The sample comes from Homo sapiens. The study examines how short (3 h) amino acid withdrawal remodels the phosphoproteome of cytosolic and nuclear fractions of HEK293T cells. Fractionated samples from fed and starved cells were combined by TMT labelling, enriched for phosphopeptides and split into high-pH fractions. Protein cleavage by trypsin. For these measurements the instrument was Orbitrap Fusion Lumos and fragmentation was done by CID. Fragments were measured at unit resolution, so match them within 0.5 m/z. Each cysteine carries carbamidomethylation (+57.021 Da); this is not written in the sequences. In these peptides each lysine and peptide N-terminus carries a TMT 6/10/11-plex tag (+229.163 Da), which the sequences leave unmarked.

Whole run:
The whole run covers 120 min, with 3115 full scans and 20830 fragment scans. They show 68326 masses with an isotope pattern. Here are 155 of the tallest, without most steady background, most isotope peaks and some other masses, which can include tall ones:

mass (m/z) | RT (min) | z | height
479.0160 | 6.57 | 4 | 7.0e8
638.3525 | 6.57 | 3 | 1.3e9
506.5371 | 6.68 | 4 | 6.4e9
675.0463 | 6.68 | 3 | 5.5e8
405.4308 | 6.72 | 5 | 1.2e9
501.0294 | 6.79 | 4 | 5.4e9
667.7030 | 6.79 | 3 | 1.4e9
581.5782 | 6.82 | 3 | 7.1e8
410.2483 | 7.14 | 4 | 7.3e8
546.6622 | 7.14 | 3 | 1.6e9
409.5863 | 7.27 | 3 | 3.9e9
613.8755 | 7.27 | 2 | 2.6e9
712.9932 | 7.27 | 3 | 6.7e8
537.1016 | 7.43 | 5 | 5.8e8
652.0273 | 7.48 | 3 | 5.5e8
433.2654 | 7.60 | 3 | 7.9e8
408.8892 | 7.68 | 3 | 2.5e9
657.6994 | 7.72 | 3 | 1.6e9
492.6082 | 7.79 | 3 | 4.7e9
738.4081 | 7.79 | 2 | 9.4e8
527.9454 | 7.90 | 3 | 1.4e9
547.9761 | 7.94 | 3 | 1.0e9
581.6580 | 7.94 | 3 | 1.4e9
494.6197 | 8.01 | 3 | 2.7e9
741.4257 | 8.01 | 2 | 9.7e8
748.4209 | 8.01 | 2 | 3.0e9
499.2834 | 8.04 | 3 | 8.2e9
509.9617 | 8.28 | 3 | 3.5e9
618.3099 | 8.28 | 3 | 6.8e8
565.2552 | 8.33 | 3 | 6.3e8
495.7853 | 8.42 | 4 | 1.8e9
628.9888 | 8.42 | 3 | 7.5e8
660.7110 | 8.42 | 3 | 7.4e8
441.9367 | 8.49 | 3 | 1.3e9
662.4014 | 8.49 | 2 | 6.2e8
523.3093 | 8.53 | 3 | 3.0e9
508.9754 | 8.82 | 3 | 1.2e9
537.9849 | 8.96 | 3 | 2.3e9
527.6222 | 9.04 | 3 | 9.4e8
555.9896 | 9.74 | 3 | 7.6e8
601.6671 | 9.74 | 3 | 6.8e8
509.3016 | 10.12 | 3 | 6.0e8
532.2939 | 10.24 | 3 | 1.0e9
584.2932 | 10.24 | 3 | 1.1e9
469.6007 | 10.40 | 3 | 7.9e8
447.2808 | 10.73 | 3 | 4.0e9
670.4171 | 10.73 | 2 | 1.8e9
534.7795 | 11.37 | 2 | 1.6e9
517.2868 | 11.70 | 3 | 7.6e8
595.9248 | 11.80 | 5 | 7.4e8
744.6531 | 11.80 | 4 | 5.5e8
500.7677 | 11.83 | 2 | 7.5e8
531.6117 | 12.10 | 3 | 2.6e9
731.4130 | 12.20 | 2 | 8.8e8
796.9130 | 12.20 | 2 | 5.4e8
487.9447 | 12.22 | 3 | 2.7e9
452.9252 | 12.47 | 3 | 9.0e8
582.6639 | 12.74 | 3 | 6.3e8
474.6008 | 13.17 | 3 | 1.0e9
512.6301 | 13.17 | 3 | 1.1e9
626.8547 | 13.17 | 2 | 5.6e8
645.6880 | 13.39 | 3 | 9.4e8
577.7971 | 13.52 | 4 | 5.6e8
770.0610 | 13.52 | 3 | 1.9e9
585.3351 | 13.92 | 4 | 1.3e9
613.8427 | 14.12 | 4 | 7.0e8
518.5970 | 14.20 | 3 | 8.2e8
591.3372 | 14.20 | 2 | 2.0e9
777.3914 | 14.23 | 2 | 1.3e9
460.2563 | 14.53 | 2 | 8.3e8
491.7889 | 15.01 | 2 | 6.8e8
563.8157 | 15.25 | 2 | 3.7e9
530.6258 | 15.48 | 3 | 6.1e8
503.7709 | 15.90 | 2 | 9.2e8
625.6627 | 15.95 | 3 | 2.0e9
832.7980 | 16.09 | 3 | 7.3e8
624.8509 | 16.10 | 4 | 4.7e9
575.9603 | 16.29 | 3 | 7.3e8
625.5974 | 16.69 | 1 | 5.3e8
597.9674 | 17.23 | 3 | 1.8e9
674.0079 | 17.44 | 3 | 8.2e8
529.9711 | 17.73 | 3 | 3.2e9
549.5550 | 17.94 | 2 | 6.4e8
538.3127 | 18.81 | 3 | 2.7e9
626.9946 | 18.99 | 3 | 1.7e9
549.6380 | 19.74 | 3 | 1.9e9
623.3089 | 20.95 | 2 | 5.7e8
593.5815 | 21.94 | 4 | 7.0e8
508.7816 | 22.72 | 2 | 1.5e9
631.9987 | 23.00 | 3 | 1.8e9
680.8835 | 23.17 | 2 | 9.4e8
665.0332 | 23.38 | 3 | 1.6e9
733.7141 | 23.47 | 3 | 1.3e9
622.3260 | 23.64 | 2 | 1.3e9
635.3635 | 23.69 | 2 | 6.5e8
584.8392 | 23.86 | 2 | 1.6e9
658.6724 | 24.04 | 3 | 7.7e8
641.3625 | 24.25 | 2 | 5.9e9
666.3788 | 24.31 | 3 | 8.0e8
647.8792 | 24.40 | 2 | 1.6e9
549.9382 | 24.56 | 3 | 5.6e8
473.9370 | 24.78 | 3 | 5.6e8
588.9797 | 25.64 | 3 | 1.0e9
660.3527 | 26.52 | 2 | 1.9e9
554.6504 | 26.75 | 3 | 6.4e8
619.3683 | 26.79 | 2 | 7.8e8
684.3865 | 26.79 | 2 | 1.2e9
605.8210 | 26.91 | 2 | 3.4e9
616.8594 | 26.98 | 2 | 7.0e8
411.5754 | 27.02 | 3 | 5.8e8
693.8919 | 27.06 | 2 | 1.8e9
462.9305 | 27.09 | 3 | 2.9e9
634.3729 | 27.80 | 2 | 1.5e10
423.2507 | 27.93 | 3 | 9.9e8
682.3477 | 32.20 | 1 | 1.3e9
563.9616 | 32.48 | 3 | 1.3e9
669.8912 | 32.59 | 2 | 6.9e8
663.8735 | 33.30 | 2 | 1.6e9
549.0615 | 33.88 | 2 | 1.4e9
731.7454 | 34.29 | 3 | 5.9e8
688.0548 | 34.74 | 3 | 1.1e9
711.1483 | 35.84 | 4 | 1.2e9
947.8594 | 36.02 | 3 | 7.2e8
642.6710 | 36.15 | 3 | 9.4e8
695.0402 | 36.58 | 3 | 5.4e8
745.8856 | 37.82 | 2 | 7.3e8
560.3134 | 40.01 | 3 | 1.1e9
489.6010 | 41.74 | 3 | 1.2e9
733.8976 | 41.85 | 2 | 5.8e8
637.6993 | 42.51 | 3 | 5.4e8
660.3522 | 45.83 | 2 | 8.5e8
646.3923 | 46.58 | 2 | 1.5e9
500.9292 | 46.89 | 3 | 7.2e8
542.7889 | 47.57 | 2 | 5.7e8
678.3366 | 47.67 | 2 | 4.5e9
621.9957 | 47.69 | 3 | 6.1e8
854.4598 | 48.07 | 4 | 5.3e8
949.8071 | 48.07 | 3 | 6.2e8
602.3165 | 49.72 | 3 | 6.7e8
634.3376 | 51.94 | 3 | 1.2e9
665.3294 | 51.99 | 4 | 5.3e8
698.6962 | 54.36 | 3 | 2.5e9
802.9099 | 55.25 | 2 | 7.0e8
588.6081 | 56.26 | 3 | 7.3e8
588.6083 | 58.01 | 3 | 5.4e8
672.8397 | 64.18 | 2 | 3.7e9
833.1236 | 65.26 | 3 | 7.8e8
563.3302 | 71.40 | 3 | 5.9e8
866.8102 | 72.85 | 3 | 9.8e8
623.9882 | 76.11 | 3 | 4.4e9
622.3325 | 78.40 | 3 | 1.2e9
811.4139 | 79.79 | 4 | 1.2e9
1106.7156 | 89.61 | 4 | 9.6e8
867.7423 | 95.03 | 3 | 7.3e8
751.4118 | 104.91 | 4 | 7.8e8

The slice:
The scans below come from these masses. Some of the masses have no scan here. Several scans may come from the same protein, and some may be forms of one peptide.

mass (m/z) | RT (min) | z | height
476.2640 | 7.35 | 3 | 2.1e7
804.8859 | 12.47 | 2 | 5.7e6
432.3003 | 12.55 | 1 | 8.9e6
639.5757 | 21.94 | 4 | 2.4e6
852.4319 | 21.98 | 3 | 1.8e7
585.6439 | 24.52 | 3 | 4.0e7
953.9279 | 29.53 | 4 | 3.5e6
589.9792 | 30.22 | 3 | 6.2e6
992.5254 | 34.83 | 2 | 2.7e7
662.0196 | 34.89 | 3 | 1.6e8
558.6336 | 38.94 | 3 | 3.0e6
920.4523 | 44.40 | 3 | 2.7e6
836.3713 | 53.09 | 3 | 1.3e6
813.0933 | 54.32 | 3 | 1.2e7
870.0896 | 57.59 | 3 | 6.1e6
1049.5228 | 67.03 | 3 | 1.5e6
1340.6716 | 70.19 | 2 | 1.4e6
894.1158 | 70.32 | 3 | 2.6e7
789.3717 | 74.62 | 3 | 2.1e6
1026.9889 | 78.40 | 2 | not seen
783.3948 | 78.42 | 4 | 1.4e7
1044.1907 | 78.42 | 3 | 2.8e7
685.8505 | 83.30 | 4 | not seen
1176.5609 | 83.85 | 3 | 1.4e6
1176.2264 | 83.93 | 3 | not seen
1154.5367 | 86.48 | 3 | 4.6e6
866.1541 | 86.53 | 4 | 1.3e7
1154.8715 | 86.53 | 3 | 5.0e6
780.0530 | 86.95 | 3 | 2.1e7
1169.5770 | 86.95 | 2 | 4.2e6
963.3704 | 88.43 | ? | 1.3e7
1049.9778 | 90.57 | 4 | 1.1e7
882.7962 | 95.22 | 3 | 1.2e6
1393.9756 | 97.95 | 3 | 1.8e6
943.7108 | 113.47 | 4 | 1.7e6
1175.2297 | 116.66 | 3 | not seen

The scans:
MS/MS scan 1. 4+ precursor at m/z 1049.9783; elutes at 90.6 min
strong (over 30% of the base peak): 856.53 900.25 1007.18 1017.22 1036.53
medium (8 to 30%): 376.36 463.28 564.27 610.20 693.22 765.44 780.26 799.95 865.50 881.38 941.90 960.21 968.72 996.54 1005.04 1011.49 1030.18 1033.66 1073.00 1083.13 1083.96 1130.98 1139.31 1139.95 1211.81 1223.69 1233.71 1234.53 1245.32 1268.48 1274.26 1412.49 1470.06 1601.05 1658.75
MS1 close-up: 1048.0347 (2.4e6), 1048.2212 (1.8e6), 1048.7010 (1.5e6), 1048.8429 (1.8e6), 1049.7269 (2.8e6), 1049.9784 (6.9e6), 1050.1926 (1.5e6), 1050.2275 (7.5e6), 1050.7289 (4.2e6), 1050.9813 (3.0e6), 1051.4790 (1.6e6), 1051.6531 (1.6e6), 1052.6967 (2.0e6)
Ions assigned: y1 = 376.36, y2 = 463.28, y3 = 564.27, y4 = 693.22, y5 = 780.26, y6 = 881.38, y7 = 996.54, y19^2 = 1234.53, b9^2 = 765.44, b11^2 = 865.50, b16^2 = 1130.98, b20^2 = 1412.49, b21^2 = 1470.06, b23^2 = 1601.05, b24^2 = 1658.75, b7-H3PO4^2 = 610.20, b11-H2O^2 = 856.53, b14-H2O^2 = 1007.18
Suggested sequence: KLEFSSS(ph)PDSLSTIN(deam)DWDDM(ox)DDFDTSETSK, probability 45% / KLEFSSS(ph)PDSLSTINDWDDM(ox)DDFDTSETSK isolated at M+1, probability 25% / KLEFSS(ph)SPDSLSTINDWDDM(ox)DDFDTSETSK isolated at M+1, probability 5% / KLEFS(ph)SSPDSLSTINDWDDM(ox)DDFDTSETSK isolated at M+1, probability 5%

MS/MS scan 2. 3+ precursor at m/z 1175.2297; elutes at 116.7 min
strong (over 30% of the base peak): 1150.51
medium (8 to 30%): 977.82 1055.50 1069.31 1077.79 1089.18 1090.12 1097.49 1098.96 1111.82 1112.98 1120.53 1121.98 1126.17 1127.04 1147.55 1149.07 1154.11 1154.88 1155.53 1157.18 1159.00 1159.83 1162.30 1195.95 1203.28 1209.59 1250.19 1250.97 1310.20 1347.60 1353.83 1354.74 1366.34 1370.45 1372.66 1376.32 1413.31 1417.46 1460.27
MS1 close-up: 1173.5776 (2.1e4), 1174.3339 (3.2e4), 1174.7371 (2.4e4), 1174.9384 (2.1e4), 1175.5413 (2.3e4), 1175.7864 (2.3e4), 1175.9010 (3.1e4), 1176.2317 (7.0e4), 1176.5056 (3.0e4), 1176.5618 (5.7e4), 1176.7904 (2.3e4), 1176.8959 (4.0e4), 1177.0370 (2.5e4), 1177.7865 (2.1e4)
Ions assigned: nothing assigned
Suggested sequence: none found

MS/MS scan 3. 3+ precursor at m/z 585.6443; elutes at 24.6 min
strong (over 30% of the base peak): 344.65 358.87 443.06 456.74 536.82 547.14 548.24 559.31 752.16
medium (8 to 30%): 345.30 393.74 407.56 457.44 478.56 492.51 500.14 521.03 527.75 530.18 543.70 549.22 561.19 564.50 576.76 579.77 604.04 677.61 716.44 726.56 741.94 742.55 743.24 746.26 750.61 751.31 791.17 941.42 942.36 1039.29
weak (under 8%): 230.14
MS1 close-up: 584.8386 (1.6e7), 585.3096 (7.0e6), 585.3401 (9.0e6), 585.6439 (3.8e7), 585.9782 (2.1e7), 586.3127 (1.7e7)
Ions assigned: y4 = 548.24, y9 = 1039.29, b2 = 716.44, b3^2 = 407.56, b4^2 = 456.74, b5^2 = 492.51, b6^2 = 521.03, b9^2 = 726.56, b10^2 = 791.17, y4-H2O = 530.18, y9-H3PO4 = 941.42, b8-H3PO4^2 = 604.04, b9-H3PO4^2 = 677.61, b10-H3PO4^2 = 741.94, a1 = 559.31, p-H2O^3 = 579.77, y4 13C = 549.22
Suggested sequence: KEPVAGS(ph)PFER, probability 99%

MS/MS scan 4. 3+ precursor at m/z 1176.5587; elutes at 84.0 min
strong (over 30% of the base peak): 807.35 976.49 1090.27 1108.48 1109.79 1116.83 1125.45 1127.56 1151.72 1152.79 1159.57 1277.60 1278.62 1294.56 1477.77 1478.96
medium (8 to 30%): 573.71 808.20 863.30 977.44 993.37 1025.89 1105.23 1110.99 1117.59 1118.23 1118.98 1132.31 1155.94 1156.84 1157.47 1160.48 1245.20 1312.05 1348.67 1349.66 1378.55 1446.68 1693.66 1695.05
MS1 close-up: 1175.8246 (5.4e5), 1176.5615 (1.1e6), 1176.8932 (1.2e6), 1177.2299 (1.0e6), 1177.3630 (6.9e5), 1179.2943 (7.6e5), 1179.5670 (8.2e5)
Ions assigned: y5 = 807.35, y7 = 993.37, y8 = 1108.48, y10 = 1294.56, y16^2 = 1025.89, y17^2 = 1090.27, y18^2 = 1125.45, b6 = 863.30, b7 = 976.49, b10 = 1277.60, b11 = 1348.67, b12 = 1477.77, b14 = 1693.66, b18^2 = 1116.83, b19-H2O^2 = 1151.72, b23-H3PO4^2 = 1312.05, y5 13C = 808.20, b7 13C = 977.44, b10 13C = 1278.62, b12 13C = 1478.96
Suggested sequence: LFSGTQISTIAESEDS(ph)QESVDSVTDSQK isolated at M+1, probability 60% / LFSGTQISTIAES(ph)EDSQESVDSVTDSQK isolated at M+1, probability 25%
Localization is not certain.

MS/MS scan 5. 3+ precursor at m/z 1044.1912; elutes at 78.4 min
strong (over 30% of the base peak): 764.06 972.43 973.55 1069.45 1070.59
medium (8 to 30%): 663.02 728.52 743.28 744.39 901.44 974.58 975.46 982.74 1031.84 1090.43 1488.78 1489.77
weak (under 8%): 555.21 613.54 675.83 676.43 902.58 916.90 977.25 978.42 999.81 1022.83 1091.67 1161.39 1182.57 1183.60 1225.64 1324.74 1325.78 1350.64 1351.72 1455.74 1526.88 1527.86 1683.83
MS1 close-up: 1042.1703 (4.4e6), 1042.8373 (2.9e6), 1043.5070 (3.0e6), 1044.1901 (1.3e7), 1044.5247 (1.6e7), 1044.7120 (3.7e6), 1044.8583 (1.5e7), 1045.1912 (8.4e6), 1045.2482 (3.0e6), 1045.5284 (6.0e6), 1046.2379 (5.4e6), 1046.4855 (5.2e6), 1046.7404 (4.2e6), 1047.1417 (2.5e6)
Ions assigned: y7 = 743.28, y9 = 972.43, y10 = 1069.45, y11 = 1182.57, y13 = 1350.64, y13^2 = 675.83, b7 = 901.44, b11 = 1225.64, b12 = 1324.74, b12^2 = 663.02, b13 = 1455.74, b13^2 = 728.52, b14 = 1526.88, b14^2 = 764.06, y28-H3PO4^2 = 1351.72, b19-H3PO4^2 or y20-H3PO4^2 = 982.74, y20^2 or b19^2 = 1031.84, y7 13C = 744.39, b7 13C = 902.58, y10 13C = 1070.59, y11 13C = 1183.60, b12 13C = 1325.78, b14 13C = 1527.86
Suggested sequence: TAPTSTIAPGVVMASS(ph)PALPTQPAEEAAR, probability 75% / TAPTSTIAPGVVMAS(ph)SPALPTQPAEEAAR, probability 10%
Localization is not certain.

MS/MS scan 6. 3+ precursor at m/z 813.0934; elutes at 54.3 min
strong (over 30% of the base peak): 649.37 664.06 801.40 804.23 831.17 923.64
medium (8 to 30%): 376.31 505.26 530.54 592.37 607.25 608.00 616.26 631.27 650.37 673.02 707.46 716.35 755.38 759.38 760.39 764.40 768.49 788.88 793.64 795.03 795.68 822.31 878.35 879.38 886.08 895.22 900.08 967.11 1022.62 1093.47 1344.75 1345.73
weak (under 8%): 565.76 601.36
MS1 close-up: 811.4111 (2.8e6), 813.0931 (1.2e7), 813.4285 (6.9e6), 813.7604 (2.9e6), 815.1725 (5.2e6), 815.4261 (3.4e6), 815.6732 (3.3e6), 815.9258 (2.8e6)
Ions assigned: y1 = 376.31, y2 = 505.26, y3 = 592.37, y4 = 649.37, y6 = 878.35, y8 = 1093.47, b8^2 = 565.76, b9^2 = 616.26, b10 = 1344.75, b10^2 = 673.02, b11^2 = 716.35, b13^2 = 831.17, b14^2 = 895.22, b15^2 = 923.64, b16^2 = 967.11, y4-H2O = 631.27, y5-H2O = 759.38, y5-NH3 = 760.39, y15-H2O^2 = 900.08, b10-H2O^2 = 664.06, b11-H2O^2 = 707.46, b14-H2O^2 = 886.08, b17-H2O^2 = 1022.62, y4 13C = 650.37, y6 13C = 879.38, b10 13C = 1345.73
Suggested sequence: LPT(ph)PVNQATLSQTQGSEK, probability 90%

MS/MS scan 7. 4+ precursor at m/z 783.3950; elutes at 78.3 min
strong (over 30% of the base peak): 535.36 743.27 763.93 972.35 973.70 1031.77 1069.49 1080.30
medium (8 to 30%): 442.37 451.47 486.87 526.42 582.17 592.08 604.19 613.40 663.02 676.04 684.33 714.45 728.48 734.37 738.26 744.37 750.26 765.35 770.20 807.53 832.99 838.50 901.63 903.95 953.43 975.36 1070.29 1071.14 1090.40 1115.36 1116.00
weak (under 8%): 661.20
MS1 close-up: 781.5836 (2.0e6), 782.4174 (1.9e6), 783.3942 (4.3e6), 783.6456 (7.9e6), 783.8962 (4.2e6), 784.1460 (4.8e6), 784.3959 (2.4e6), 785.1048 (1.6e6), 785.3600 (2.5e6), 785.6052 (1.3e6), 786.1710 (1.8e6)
Ions assigned: y7 = 743.27, y9 = 972.35, y16^2 = 838.50, y17^2 = 903.95, y18^2 = 953.43, y22^2 = 1115.36, b14^2 = 763.93, b15^2 = 807.53, b18^2 = 975.36, y14-H2O^2 = 750.26, b4-H2O = 582.17, y9^2 or b8^2 = 486.87, y10^2 or b9^2 = 535.36, b19^2 or y20^2 = 1031.77, b9 or y10 = 1069.49, b20-H2O^2 or y21-H2O^2 = 1071.14, b20^2 or y21^2 = 1080.30, y7 13C = 744.37
Suggested sequence: TAPTSTIAPGVVMASS(ph)PALPTQPAEEAAR, probability 85%

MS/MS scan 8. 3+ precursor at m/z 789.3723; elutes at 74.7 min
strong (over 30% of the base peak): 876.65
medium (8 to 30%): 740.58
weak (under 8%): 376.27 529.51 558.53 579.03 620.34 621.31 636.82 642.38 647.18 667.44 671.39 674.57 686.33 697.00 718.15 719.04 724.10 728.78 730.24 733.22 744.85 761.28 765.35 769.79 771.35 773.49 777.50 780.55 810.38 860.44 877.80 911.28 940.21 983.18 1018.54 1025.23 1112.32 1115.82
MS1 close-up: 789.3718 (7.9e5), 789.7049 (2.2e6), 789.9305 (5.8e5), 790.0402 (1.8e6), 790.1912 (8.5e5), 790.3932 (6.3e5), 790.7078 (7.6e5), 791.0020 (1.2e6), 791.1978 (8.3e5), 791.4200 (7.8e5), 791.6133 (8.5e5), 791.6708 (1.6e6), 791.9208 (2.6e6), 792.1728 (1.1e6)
Ions assigned: b15^2 = 983.18, b9-H3PO4^2 = 579.03
Suggested sequence: LEGMLSQS(ph)VSSQYNMAGVR, probability 50% / LEGMLS(ph)QSVSSQYNMAGVR, probability 30% / LEGMLSQSVS(ph)SQYNMAGVR, probability 5%
Localization is not certain.

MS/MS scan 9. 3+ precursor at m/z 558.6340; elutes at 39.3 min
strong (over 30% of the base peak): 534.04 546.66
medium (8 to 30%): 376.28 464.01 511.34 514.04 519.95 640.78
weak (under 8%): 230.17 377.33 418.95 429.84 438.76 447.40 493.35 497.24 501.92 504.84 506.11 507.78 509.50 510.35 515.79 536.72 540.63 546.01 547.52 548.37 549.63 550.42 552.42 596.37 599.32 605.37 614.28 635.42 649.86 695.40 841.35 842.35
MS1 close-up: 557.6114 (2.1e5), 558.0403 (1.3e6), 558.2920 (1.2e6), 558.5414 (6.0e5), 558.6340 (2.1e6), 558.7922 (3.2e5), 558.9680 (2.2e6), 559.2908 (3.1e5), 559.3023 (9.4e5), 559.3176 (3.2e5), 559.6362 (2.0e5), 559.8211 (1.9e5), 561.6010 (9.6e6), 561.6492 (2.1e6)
Ions assigned: y1 = 376.28, y2 = 447.40, y3 = 548.37, y4 = 635.42, b6^2 = 438.76, b9^2 = 614.28, b10^2 = 649.86, b3-H3PO4 = 497.24, b7-H2O^2 = 511.34, b10-H2O^2 = 640.78, y1 13C = 377.33
Suggested sequence: ALT(ph)PPSYSTAK, probability 65% / ALTPPS(ph)YSTAK, probability 15% / ALTPPSY(ph)STAK, probability 10%
Localization is not certain.

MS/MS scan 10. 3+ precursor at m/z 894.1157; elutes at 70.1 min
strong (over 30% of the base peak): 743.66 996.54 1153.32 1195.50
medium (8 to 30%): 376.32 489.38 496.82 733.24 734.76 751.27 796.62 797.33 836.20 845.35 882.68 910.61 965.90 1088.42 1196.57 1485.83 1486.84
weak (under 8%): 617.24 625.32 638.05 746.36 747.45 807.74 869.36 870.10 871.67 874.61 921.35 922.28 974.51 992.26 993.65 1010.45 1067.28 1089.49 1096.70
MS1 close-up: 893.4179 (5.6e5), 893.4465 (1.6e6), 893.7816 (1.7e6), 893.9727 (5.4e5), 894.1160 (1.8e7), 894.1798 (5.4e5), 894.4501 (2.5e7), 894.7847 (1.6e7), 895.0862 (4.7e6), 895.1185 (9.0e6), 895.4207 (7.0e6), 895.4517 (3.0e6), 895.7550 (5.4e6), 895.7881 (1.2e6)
Ions assigned: y1 = 376.32, y2 = 489.38, y3 = 617.24, y4 = 746.36, y6 = 974.51, y7 = 1088.42, y10 = 1485.83, y10^2 = 743.66, y11^2 = 807.74, y12^2 = 836.20, y13^2 = 871.67, y15^2 = 965.90, b5 = 751.27, b8 = 1010.45, b9 = 1067.28, b10 = 1195.50, b13^2 = 797.33, b15^2 = 910.61, b18^2 = 1096.70, b19^2 = 1153.32, b5-H2O = 733.24, b7-H2O = 921.35, y10-H2O^2 or y10-NH3^2 = 734.76, b14-H2O^2 or b14-NH3^2 = 845.35, y7 13C = 1089.49, b10 13C = 1196.57, y10 13C = 1486.84
Suggested sequence: AS(ph)PSVSTAGQPNWNLDEQLK, probability 85% / ASPS(ph)VSTAGQPNWNLDEQLK, probability 10%
Localization is not certain.

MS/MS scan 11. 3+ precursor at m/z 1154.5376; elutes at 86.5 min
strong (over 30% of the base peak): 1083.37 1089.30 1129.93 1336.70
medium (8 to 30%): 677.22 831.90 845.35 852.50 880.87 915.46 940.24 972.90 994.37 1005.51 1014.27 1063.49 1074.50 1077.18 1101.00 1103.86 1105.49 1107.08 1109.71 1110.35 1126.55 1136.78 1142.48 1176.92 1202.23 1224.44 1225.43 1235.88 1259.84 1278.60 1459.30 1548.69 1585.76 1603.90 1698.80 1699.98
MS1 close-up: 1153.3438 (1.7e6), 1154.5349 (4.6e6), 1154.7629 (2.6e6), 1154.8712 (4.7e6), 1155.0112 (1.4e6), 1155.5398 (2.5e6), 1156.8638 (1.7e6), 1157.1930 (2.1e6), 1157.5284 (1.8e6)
Ions assigned: y5 = 845.35, y8 = 1224.44, y13^2 = 880.87, y16^2 = 1063.49, y8-H3PO4 = 1126.55, y13-H3PO4^2 = 831.90, b14-H3PO4 = 1603.90, b21-H3PO4^2 = 1176.92, b4 or y15^3 = 677.22, y14-H3PO4^2 or b16-H3PO4^2 = 915.46, b7 or y6-H2O = 994.37, y7-NH3 or b19-H2O^2 = 1110.35, b11 or y22^2 = 1336.70, y8 13C = 1225.43
Suggested sequence: YNAVLGFGALTPTS(ph)PQSSHPDS(ph)PENEK, probability 80%

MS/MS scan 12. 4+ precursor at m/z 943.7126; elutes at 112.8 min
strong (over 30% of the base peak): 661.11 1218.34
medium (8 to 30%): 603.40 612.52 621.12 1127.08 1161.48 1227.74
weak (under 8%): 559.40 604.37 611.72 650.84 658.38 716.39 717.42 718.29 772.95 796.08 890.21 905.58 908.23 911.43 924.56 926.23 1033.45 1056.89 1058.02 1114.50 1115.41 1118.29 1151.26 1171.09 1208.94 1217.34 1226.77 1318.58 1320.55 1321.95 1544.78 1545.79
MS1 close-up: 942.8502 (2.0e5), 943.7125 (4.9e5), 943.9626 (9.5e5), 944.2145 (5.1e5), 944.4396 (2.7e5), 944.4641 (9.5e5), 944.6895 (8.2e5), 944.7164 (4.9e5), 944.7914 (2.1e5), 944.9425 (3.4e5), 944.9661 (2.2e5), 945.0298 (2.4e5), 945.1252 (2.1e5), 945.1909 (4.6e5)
Ions assigned: y5 = 603.40, y6 = 716.39, y10^2 = 612.52, y11 = 1320.55, y11^2 = 661.11, y19^2 = 1114.50, y20^2 = 1171.09, y21^2 = 1227.74, b3 = 559.40, b4 = 658.38, b11 = 1318.58, b13 = 1544.78, b21^2 = 1226.77, y11-H3PO4^2 = 611.72, b20-H2O^2 or b20-NH3^2 = 1161.48, y5 13C = 604.37, b13 13C = 1545.79
Suggested sequence: NSQVGSDNSSILLFDSTQESLPPS(ph)QDIPAIFR, probability 90%

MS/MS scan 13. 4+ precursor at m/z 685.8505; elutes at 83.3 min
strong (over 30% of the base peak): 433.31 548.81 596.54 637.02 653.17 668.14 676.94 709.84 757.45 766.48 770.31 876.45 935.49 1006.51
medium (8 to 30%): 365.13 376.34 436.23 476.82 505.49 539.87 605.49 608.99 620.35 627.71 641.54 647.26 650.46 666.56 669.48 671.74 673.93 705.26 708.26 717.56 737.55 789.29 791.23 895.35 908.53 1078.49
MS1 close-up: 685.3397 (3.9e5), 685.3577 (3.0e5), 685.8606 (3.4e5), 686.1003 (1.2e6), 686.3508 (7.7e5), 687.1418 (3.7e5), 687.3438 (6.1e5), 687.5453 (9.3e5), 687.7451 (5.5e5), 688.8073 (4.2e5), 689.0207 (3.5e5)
Ions assigned: y1 = 376.34, y2 = 433.31, y8^2 = 608.99, y9^2 = 666.56, y10^2 = 709.84, y14^2 = 895.35, b10^2 = 605.49, y11-H3PO4^2 = 717.56, b10-H2O^2 = 596.54, b8^2 or y11-H2O^3 = 505.49, b5 or y11^2 = 766.48
Suggested sequence: IVPNIDAGSIISDTERS(ph)DDGK, probability 60% / IVPNIDAGSIISDT(ph)ERSDDGK, probability 25% / IVPNIDAGSIIS(ph)DTERSDDGK, probability 10%
Localization is not certain.

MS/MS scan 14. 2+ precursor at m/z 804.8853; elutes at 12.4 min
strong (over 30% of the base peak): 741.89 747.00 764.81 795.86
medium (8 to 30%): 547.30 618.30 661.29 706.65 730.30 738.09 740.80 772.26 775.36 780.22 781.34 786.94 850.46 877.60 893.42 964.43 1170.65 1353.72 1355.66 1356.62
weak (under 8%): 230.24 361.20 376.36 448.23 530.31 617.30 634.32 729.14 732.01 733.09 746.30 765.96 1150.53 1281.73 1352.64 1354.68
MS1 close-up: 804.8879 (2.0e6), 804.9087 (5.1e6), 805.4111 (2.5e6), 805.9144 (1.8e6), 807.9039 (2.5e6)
Ions assigned: y1 = 376.36, b1 = 361.20, b2 = 448.23, b3 = 547.30, b4 = 661.29, y7-H3PO4 = 850.46, y8-H3PO4 = 964.43, y10-H3PO4 = 1150.53, b5-H3PO4 = 730.30, p-H2O^2 = 795.86
Suggested sequence: MSVNS(ph)GSSSSK, probability 75% / MSVNSGS(ph)SSSK, probability 10% / MSVNSGSS(ph)SSK, probability 5%
Localization is not certain.

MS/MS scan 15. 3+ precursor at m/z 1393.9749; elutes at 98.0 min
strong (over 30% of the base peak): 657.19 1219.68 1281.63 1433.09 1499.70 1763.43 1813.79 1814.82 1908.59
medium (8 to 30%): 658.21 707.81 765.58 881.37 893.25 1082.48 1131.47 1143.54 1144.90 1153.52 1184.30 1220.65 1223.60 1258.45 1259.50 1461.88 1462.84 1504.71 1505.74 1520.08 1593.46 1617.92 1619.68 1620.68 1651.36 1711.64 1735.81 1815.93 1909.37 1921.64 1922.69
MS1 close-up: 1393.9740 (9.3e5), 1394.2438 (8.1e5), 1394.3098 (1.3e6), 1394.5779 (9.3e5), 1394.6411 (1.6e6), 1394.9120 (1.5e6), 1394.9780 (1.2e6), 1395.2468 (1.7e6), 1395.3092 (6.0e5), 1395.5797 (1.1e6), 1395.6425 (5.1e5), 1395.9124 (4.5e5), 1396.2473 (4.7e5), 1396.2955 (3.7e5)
Ions assigned: y6 = 881.37, y8 = 1143.54, y9 = 1258.45, y11 = 1504.71, y12 = 1619.68, b8^2 = 707.81, b9^2 = 765.58, b17^2 = 1223.60, b21^2 = 1461.88, b7-H3PO4 = 1219.68, b7-H3PO4 13C = 1220.65, y11 13C = 1505.74
Suggested sequence: KLEFSSS(ph)PDSLSTINDWDDMDDFDTSETSK, probability 45% / KLEFSS(ph)SPDSLSTINDWDDMDDFDTSETSK, probability 15% / KLEFS(ph)SSPDSLSTINDWDDMDDFDTSETSK, probability 15%
Localization is not certain.

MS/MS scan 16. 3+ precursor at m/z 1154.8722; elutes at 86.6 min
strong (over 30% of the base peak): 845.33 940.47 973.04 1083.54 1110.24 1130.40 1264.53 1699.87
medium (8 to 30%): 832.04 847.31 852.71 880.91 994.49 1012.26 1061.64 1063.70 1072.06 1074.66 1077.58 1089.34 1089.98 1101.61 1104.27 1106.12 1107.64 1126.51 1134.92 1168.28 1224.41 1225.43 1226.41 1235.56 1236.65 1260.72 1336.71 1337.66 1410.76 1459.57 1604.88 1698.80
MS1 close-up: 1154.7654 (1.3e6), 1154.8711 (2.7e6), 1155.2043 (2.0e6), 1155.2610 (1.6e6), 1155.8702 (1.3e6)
Ions assigned: y5 = 845.33, y6 = 1012.26, y8 = 1224.41, y13^2 = 880.91, y16^2 = 1063.70, b6 = 847.31, b7 = 994.49, b10 = 1235.56, b20^2 = 1168.28, y8-H3PO4 = 1126.51, b21^2 or y20-H2O^2 = 1225.43, b11 or y22^2 = 1336.71, b10 13C = 1236.65
Suggested sequence: YNAVLGFGALTPTS(ph)PQSSHPDS(ph)PENEK isolated at M+1, probability 65% / YNAVLGFGALTPT(ph)SPQSSHPDS(ph)PENEK isolated at M+1, probability 10%
Localization is not certain.

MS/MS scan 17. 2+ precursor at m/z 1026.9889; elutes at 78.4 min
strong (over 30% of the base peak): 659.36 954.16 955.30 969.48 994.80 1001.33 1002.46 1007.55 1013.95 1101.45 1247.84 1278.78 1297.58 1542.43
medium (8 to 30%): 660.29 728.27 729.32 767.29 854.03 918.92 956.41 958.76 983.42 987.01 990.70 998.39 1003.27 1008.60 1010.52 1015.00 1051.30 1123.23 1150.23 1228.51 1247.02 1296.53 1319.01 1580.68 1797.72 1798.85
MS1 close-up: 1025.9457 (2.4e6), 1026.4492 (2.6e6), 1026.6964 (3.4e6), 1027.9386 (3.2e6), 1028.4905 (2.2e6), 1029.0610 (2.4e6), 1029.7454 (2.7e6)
Ions assigned: y4 = 659.36, y6 = 955.30, b4 = 767.29, b6 = 1001.33, y5-H3PO4 = 728.27, y8-H3PO4 = 1101.45, b6-H2O = 983.42, b9-H3PO4 = 1296.53, y4 13C = 660.29, y6 13C = 956.41
Suggested sequence: FNFESFPES(ph)PGEK, probability 99%

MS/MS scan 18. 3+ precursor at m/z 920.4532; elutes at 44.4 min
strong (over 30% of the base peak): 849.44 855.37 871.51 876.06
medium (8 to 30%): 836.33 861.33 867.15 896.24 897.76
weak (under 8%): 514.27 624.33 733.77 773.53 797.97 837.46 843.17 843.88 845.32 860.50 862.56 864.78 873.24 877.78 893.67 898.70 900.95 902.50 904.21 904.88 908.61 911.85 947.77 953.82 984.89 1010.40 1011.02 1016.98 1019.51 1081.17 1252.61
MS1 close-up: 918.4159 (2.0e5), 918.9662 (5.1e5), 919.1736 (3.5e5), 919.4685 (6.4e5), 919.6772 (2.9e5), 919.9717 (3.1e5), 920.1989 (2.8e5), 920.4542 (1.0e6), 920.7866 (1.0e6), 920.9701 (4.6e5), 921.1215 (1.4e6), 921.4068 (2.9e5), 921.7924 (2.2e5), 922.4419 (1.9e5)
Ions assigned: y3 = 624.33, y5 = 836.33, y10^2 = 797.97, y12^2 = 897.76, y13^2 = 947.77, b14^2 = 1011.02, b3-H3PO4 = 514.27, b6-H3PO4 = 867.15, b15-H3PO4^2 = 1019.51, y5 13C = 837.46
Suggested sequence: SS(ph)QSS(ph)VTVENASKPDFTK, probability 20% / SS(ph)QS(ph)SVTVENASKPDFTK, probability 15% / S(ph)SQSS(ph)VTVENASKPDFTK, probability 15% / S(ph)SQS(ph)SVTVENASKPDFTK, probability 10%
Localization is not certain.

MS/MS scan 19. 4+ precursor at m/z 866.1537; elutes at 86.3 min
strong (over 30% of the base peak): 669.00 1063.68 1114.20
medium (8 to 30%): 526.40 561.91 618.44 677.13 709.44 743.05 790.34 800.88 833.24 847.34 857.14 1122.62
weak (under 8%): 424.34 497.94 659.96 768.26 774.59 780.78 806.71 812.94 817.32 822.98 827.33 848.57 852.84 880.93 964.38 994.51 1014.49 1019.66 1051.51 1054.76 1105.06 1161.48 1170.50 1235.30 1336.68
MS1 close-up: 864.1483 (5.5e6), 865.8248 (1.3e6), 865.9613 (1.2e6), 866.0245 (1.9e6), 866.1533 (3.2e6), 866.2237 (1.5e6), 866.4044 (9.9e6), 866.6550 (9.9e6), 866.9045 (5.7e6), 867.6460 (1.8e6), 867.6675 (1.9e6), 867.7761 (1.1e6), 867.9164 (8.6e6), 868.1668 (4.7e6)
Ions assigned: y13^2 = 880.93, y16^2 = 1063.68, y16^3 = 709.44, y17^2 = 1114.20, y17^3 = 743.05, y18^2 = 1170.50, y18^3 = 780.78, b5 = 790.34, b6 = 847.34, b7 = 994.51, b8 = 1051.51, b8^2 = 526.40, b9 = 1122.62, b9^2 = 561.91, b10^2 = 618.44, b11^2 = 669.00, y5-H2O = 827.33, y16-H3PO4^2 = 1014.49, y18-H2O^2 = 1161.48, b4 or y15^3 = 677.13
Suggested sequence: YNAVLGFGALTPTS(ph)PQSSHPDS(ph)PENEK, probability 65% / YNAVLGFGALTPTS(ph)PQSS(ph)HPDSPENEK, probability 5% / YNAVLGFGALTPTS(ph)PQS(ph)SHPDSPENEK, probability 5%
Localization is not certain.

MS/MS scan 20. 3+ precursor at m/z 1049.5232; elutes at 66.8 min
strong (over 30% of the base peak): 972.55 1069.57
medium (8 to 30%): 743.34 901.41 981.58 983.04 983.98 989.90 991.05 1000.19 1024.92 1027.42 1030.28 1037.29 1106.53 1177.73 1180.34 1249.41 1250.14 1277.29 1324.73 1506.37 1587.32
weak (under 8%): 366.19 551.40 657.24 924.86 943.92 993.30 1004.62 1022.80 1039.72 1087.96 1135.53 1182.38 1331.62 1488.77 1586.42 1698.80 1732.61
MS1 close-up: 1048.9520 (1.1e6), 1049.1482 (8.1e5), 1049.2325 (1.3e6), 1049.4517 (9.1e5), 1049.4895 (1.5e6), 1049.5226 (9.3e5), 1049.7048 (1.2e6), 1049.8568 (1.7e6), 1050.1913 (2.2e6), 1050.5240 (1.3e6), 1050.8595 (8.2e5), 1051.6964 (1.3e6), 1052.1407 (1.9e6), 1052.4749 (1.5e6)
Ions assigned: y7 = 743.34, y23^2 = 1180.34, b7 = 901.41, b18^2 = 983.04, b16-H3PO4 = 1698.80, b8 or y9 = 972.55, b9 or y10 = 1069.57, b12 or y26^2 = 1324.73
Suggested sequence: TAPTSTIAPGVVM(ox)ASS(ph)PALPTQPAEEAAR, probability 65% / TAPTSTIAPGVVM(ox)AS(ph)SPALPTQPAEEAAR, probability 15%
Localization is not certain.

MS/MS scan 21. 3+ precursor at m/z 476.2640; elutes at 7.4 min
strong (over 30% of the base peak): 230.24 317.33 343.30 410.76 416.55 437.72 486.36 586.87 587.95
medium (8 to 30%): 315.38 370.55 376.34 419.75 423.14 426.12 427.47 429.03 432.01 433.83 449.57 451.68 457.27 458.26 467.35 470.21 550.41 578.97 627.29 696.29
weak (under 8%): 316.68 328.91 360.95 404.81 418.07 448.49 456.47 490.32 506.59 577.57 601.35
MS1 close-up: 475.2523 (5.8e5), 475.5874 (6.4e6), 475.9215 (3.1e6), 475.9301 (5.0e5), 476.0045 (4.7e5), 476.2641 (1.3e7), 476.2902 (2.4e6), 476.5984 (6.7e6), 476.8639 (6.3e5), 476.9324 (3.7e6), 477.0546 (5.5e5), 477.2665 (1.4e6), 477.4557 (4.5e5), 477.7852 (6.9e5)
Ions assigned: y1 = 376.34, y6^2 = 506.59, b1 = 317.33, b2 = 416.55, b4 = 627.29, b6^2 = 448.49
Suggested sequence: SVPNST(ph)RK, probability 35% / SVPNS(ph)TRK, probability 35% / S(ph)VPNSTRK, probability 5%
Localization is not certain.

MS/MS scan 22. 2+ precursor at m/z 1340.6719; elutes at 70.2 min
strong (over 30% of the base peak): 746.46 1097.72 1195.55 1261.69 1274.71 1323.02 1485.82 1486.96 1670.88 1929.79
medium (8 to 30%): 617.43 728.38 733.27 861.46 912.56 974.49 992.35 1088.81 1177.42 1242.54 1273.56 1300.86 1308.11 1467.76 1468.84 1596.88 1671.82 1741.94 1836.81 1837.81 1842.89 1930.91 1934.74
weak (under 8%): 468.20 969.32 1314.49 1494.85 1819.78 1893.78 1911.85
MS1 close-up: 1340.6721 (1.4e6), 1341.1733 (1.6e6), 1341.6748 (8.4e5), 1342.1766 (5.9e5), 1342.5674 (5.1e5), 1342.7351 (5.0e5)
The same neutral mass as scan 10, in a different charge state and at about the same time. The peaks in common include that scan's b10, y3, y4, y6, y7 and y10.
Ions assigned: y3 = 617.43, y4 = 746.46, y5 = 861.46, y6 = 974.49, y7 = 1088.81, y8 = 1274.71, y10 = 1485.82, y12 = 1670.88, y13 = 1741.94, y14 = 1842.89, b2 = 468.20, b10 = 1195.55, b15 = 1819.78, b16 = 1934.74, y4-H2O = 728.38, y10-H2O = 1467.76, y11-NH3 = 1596.88, y15-H2O = 1911.85, b5-H2O = 733.27, b8-H3PO4 = 912.56, b8-H2O = 992.35, b10-H3PO4 = 1097.72, b10-H2O = 1177.42, b13-H3PO4 = 1494.85, b16-H3PO4 = 1836.81, y10-H2O 13C = 1468.84, y10 13C = 1486.96, y12 13C = 1671.82, b16-H3PO4 13C = 1837.81
Suggested sequence: AS(ph)PSVSTAGQPNWNLDEQLK, probability 90%

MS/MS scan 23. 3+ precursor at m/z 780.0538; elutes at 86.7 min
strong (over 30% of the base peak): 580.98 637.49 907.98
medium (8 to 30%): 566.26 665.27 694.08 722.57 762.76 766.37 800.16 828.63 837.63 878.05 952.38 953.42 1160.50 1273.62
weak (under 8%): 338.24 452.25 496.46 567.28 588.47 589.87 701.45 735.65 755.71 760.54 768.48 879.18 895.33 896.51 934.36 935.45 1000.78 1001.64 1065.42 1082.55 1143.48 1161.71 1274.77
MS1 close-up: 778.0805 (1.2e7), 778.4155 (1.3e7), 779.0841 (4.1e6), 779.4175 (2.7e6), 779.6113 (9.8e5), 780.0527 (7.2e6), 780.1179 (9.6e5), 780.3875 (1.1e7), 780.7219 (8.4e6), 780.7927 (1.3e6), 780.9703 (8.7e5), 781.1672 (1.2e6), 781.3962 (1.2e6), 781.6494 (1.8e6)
Ions assigned: y2 = 338.24, y3 = 452.25, y4 = 566.26, y5 = 665.27, y6 = 766.37, y7 = 895.33, y8 = 952.38, y9 = 1065.42, y10^2 = 589.87, b8 = 1160.50, b9 = 1273.62, b9^2 = 637.49, b10^2 = 694.08, b11^2 = 722.57, b13^2 = 837.63, b17^2 = 1082.55, y8-H2O = 934.36, b9-H3PO4^2 = 588.47, b13-H2O^2 = 828.63, b14-H2O^2 = 878.05, b8^2 or y10-H2O^2 = 580.98, y4 13C = 567.28, y8 13C = 953.42, b9 13C = 1274.77
Suggested sequence: TVLDTS(ph)YALIGETVNNYR, probability 40% / TVLDT(ph)SYALIGETVNNYR, probability 30% / T(ph)VLDTSYALIGETVNNYR, probability 20% / TVLDTSY(ph)ALIGETVNNYR, probability 5%
Localization is not certain.

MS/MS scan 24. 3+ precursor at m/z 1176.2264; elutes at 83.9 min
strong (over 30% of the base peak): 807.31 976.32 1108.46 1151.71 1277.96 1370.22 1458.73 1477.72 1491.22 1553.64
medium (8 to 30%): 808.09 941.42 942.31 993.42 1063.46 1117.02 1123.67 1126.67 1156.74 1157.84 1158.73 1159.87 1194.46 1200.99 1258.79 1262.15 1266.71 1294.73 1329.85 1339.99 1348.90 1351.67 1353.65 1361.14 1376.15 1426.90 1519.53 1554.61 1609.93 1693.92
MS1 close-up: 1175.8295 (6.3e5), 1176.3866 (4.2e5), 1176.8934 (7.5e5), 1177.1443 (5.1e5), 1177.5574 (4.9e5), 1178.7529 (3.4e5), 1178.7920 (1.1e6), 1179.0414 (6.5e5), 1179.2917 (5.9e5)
Ions assigned: y5 = 807.31, y7 = 993.42, y8 = 1108.46, y10 = 1294.73, y26^2 = 1519.53, b8 = 1063.46, b11 = 1348.90, b12 = 1477.72, b14 = 1693.92, y25-H3PO4^2 = 1426.90, b19-H2O^2 = 1151.71, b20-H2O^2 = 1200.99, b21-H2O^2 = 1258.79, b22-H3PO4^2 = 1262.15, b23-H2O^2 = 1351.67, b7 or y16-H3PO4^2 = 976.32
Suggested sequence: LFSGTQISTIAESEDS(ph)QESVDSVTDSQK, probability 55% / LFSGTQISTIAES(ph)EDSQESVDSVTDSQK, probability 25%
Localization is not certain.

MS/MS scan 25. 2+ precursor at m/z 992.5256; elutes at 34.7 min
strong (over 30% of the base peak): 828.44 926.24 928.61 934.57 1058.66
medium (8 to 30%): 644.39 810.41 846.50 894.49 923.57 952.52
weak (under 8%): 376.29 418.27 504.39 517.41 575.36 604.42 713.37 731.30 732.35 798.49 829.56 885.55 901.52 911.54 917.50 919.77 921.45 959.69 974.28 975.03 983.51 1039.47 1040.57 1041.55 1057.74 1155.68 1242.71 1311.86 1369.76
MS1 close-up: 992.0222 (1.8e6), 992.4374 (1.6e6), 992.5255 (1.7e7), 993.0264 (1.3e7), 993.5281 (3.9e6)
Ions assigned: y1 = 376.29, y2 = 504.39, y3 = 575.36, y6 = 926.24, y7 = 1039.47, b2 = 418.27, b3 = 517.41, b4 = 604.42, b5 = 732.35, b6 = 846.50, b8 = 1058.66, b9 = 1155.68, b10 = 1242.71, y4-H3PO4 = 644.39, y5-H3PO4 = 731.30, y11-H3PO4 = 1369.76, b7-NH3 = 928.61, b11-H3PO4 = 1311.86, a7 = 917.50, y6-H3PO4 or b6-H2O = 828.44, p-H2O^2 = 983.51
Suggested sequence: TSVSQNVIPSS(ph)AQK, probability 90% / TSVSQNVIPS(ph)SAQK, probability 5%
Localization is not certain.

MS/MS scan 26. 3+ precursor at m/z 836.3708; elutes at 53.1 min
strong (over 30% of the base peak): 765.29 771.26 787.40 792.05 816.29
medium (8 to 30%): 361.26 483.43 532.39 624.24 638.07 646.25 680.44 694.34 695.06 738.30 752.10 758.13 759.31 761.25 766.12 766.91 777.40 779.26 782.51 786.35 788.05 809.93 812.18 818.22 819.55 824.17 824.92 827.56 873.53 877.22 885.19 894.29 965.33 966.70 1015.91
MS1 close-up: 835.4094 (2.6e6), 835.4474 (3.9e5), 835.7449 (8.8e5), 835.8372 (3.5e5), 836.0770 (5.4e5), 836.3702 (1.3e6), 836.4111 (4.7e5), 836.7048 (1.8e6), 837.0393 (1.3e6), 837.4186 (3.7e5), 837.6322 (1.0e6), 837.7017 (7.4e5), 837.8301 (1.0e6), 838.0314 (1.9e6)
Ions assigned: y3 = 361.26, y7 = 877.22, b4 = 646.25, b9^2 = 638.07, b10^2 = 694.34, b12^2 = 816.29, y7-H3PO4 = 779.26, b7-H3PO4^2 = 483.43, b12-H3PO4^2 = 766.91, y8-H3PO4 or b14-H3PO4^2 = 894.29
Suggested sequence: SLSEIHS(ph)PNIQDSS(ph)FDSVR, probability 50% / SLSEIHS(ph)PNIQDSSFDS(ph)VR, probability 25% / SLSEIHS(ph)PNIQDS(ph)SFDSVR, probability 20%
Localization is not certain.

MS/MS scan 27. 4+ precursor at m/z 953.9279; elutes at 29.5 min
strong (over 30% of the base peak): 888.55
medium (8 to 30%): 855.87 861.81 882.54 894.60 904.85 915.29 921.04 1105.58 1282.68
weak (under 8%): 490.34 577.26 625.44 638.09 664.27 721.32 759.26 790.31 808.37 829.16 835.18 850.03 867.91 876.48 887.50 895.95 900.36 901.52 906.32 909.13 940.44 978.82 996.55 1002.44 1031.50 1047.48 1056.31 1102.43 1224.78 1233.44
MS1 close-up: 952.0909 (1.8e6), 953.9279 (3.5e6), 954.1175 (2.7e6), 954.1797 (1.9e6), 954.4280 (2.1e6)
Ions assigned: y2 = 490.34, y3 = 577.26, y4 = 664.27, y5 = 721.32, y6 = 808.37, y11^2 = 625.44, b21^2 = 1105.58, b25^2 = 1282.68, y6-H2O = 790.31, y27-H3PO4^3 = 888.55, b7-H3PO4 = 759.26
Suggested sequence: AGSSASS(ph)PPSASSS(ph)PHPSAAVPAADPADSASGSSNK, probability 15% / AGSSASS(ph)PPSASSSPHPS(ph)AAVPAADPADSASGSSNK, probability 5% / AGSSASSPPSASSS(ph)PHPS(ph)AAVPAADPADSASGSSNK, probability 5%
Localization is not certain.

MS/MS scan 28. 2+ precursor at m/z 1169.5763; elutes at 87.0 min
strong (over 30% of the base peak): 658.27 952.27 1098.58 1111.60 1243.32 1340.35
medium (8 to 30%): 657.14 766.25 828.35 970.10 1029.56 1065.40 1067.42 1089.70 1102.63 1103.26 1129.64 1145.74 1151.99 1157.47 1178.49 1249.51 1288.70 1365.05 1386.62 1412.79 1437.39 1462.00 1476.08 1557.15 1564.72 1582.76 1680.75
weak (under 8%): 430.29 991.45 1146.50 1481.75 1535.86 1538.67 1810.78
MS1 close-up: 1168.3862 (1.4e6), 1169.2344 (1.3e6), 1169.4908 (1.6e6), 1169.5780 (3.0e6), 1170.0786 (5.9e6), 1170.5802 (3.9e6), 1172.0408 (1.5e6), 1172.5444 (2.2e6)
Ions assigned: y6 = 766.25, y8 = 952.27, y9 = 1065.40, y10 = 1178.49, y11 = 1249.51, y12 = 1412.79, y14 = 1680.75, b2 = 430.29, b4 = 658.27, b7 = 1089.70, b10 = 1386.62, y13-H3PO4 = 1481.75, y14-H3PO4 = 1582.76, y16-H3PO4 = 1810.78, b6-H3PO4 = 828.35, b7-H3PO4 = 991.45, b10-H3PO4 = 1288.70
Suggested sequence: TVLDTS(ph)YALIGETVNNYR, probability 85% / TVLDT(ph)SYALIGETVNNYR, probability 15%
Localization is not certain.

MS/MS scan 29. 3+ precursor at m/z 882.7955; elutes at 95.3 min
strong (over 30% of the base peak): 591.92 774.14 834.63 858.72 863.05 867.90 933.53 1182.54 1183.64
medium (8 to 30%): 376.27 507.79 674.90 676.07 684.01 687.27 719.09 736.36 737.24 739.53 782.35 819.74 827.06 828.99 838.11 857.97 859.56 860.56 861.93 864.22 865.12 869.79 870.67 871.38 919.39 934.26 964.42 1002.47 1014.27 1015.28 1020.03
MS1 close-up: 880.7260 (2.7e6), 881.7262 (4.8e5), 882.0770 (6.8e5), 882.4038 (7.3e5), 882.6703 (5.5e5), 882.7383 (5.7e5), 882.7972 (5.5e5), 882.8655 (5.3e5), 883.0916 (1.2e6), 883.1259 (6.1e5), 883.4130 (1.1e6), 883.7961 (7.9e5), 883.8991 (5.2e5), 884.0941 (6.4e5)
Ions assigned: y9 = 1014.27, y9^2 = 507.79, y11 = 1182.54, y11^2 = 591.92, y15^2 = 774.14, b6 = 919.39, b7-H3PO4 = 1002.47, b11-H3PO4^2 = 684.01, y6 or b10^2 = 676.07, y9 13C = 1015.28, y11 13C = 1183.64
Suggested sequence: TDTMIQT(ph)PGPLPAPQLTSTVLR, probability 40% / TDT(ph)MIQTPGPLPAPQLTSTVLR, probability 15% / T(ph)DTMIQTPGPLPAPQLTSTVLR, probability 5%
Localization is not certain.

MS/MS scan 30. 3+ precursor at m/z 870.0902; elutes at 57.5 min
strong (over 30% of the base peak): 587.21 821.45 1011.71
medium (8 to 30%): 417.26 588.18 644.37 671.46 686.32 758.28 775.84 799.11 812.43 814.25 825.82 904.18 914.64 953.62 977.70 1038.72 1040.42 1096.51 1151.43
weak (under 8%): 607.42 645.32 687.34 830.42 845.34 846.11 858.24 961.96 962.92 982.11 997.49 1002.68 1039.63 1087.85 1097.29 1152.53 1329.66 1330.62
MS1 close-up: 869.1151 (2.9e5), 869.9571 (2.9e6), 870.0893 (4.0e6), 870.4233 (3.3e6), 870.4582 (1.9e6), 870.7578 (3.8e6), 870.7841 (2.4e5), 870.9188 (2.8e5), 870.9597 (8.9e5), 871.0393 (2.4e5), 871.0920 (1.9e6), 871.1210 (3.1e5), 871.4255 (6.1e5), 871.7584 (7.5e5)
Ions assigned: y3 = 417.26, y5 = 587.21, y6 = 686.32, y7 = 814.25, y8 = 977.70, y10 = 1151.43, y14^2 = 799.11, b6 = 758.28, b7 = 845.34, b11 = 1329.66, b17^2 = 1011.71, b18^2 = 1040.42, b19^2 = 1096.51, y5 13C = 588.18, y10 13C = 1152.53
Suggested sequence: LLGSSASS(ph)PGYQSSYQVGINQR, probability 90% / LLGSSAS(ph)SPGYQSSYQVGINQR, probability 5%
Localization is not certain.

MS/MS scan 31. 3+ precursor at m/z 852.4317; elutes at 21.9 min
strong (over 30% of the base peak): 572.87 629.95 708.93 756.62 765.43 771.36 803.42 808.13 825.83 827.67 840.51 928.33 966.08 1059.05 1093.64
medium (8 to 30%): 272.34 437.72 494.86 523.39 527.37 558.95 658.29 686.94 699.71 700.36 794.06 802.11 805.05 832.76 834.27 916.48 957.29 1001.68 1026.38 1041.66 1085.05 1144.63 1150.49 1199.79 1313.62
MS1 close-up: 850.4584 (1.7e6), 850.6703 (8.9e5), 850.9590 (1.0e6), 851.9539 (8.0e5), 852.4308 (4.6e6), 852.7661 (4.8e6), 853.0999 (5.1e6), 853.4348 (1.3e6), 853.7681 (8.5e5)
Ions assigned: y2 = 272.34, y9 = 1026.38, b4^2 = 437.72, b5^2 = 494.86, b6^2 = 523.39, b7 = 1144.63, b7^2 = 572.87, b8^2 = 629.95, b9^2 = 658.29, b10^2 = 708.93, b11^2 = 765.43, b14^2 = 916.48, b15^2 = 966.08, b16^2 = 1001.68, b17^2 = 1059.05, y5-H3PO4 = 527.37, y9-H3PO4 = 928.33, y10-H3PO4 = 1041.66, y13-H3PO4 = 1313.62, b15-H2O^2 = 957.29, b18-H3PO4^2 = 1093.64, b10-NH3^2 or b10-H2O^2 = 700.36
Suggested sequence: KGTENGVNGTLTSNVADS(ph)PR, probability 99%

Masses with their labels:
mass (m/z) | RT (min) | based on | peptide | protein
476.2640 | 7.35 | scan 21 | SVPNST(ph)RK (only a guess) | CENPC, if the peptide is right
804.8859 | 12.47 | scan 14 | MSVNS(ph)GSSSSK (site uncertain) | STAG1
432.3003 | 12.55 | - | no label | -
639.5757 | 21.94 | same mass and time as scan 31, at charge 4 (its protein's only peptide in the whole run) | KGTENGVNGTLTSNVADS(ph)PR | TRAM1 (rests on one peptide)
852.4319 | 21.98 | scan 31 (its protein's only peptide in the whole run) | KGTENGVNGTLTSNVADS(ph)PR | TRAM1 (rests on one peptide)
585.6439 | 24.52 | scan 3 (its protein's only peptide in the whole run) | KEPVAGS(ph)PFER | HIC2 (rests on one peptide)
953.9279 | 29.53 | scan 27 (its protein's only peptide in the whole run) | AGSSASS(ph)PPSASSS(ph)PHPSAAVPAADPADSASGSSNK (only a guess) | TENT4B, if the peptide is right (rests on one peptide)
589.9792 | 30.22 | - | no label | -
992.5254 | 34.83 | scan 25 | TSVSQNVIPSS(ph)AQK (site uncertain) | CENPC
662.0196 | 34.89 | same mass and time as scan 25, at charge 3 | TSVSQNVIPSS(ph)AQK (site uncertain) | CENPC
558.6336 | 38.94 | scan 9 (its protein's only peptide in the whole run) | ALT(ph)PPSYSTAK (site uncertain) | FIGN (rests on one peptide)
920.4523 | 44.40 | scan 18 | SS(ph)QSS(ph)VTVENASKPDFTK (only a guess) | ZNF280C, if the peptide is right
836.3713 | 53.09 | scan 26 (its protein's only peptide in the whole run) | SLSEIHS(ph)PNIQDSS(ph)FDSVR (site uncertain) | SGO2 (rests on one peptide)
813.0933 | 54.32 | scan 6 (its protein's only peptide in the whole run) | LPT(ph)PVNQATLSQTQGSEK | ZBTB33 (rests on one peptide)
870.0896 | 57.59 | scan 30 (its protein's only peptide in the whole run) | LLGSSASS(ph)PGYQSSYQVGINQR (site uncertain) | CTTNBP2NL (rests on one peptide)
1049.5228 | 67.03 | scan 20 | TAPTSTIAPGVVM(ox)ASS(ph)PALPTQPAEEAAR (site uncertain) | CREB1 (or a close relative)
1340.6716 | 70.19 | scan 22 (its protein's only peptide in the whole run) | AS(ph)PSVSTAGQPNWNLDEQLK | ARID3B (rests on one peptide)
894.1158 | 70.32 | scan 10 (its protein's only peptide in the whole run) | AS(ph)PSVSTAGQPNWNLDEQLK (site uncertain) | ARID3B (rests on one peptide)
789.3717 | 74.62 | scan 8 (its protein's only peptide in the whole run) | LEGMLSQS(ph)VSSQYNMAGVR (site uncertain) | CLNS1A (rests on one peptide)
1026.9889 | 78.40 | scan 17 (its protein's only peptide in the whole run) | FNFESFPES(ph)PGEK | TRAPPC9 (rests on one peptide)
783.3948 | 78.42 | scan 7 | TAPTSTIAPGVVMASS(ph)PALPTQPAEEAAR | CREB1 (or a close relative)
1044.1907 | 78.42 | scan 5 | TAPTSTIAPGVVMASS(ph)PALPTQPAEEAAR (site uncertain) | CREB1 (or a close relative)
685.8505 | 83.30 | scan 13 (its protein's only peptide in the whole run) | IVPNIDAGSIISDTERS(ph)DDGK (site uncertain) | NBEA (rests on one peptide)
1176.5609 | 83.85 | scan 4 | LFSGTQISTIAESEDS(ph)QESVDSVTDSQK isolated at M+1 (site uncertain) | CREB1 (or a close relative)
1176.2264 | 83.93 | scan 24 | LFSGTQISTIAESEDS(ph)QESVDSVTDSQK (uncertain) | CREB1 (or a close relative), if the peptide is right
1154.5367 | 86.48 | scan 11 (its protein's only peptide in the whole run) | YNAVLGFGALTPTS(ph)PQSSHPDS(ph)PENEK (uncertain) | PHF21A, if the peptide is right (rests on one peptide)
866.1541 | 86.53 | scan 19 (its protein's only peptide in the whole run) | YNAVLGFGALTPTS(ph)PQSSHPDS(ph)PENEK (uncertain) | PHF21A, if the peptide is right (rests on one peptide)
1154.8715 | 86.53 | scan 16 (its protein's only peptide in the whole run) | YNAVLGFGALTPTS(ph)PQSSHPDS(ph)PENEK isolated at M+1 (uncertain) | PHF21A, if the peptide is right (rests on one peptide)
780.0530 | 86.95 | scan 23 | TVLDTS(ph)YALIGETVNNYR (site uncertain) | CENPC
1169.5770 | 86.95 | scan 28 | TVLDTS(ph)YALIGETVNNYR (site uncertain) | CENPC
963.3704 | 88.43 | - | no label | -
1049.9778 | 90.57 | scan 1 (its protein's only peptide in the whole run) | KLEFSSS(ph)PDSLSTIN(deam)DWDDM(ox)DDFDTSETSK (modification uncertain) | BLM (rests on one peptide)
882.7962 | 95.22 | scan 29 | TDTMIQT(ph)PGPLPAPQLTSTVLR (only a guess) | STAG1, if the peptide is right
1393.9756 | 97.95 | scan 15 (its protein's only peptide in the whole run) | KLEFSSS(ph)PDSLSTINDWDDMDDFDTSETSK (only a guess) | BLM, if the peptide is right (rests on one peptide)
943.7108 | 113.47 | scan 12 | NSQVGSDNSSILLFDSTQESLPPS(ph)QDIPAIFR | ZNF280C
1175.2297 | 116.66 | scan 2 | no label | -

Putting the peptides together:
- Scans 4, 5, 7 and 20: 2 peptides of Isoform 2 of Cyclic AMP-responsive element-binding protein 1 (CREB1, P16220-1). These scans cover residues 96-123 and 256-284 of its 341 residues. Each could also come from a close relative. Scan 24 may belong here too.
- Scans 23, 25 and 28: 2 peptides of Centromere protein C (CENPC, Q03188). These scans cover residues 167-180 and 379-396 of its 943 residues. Scan 21 may belong here too.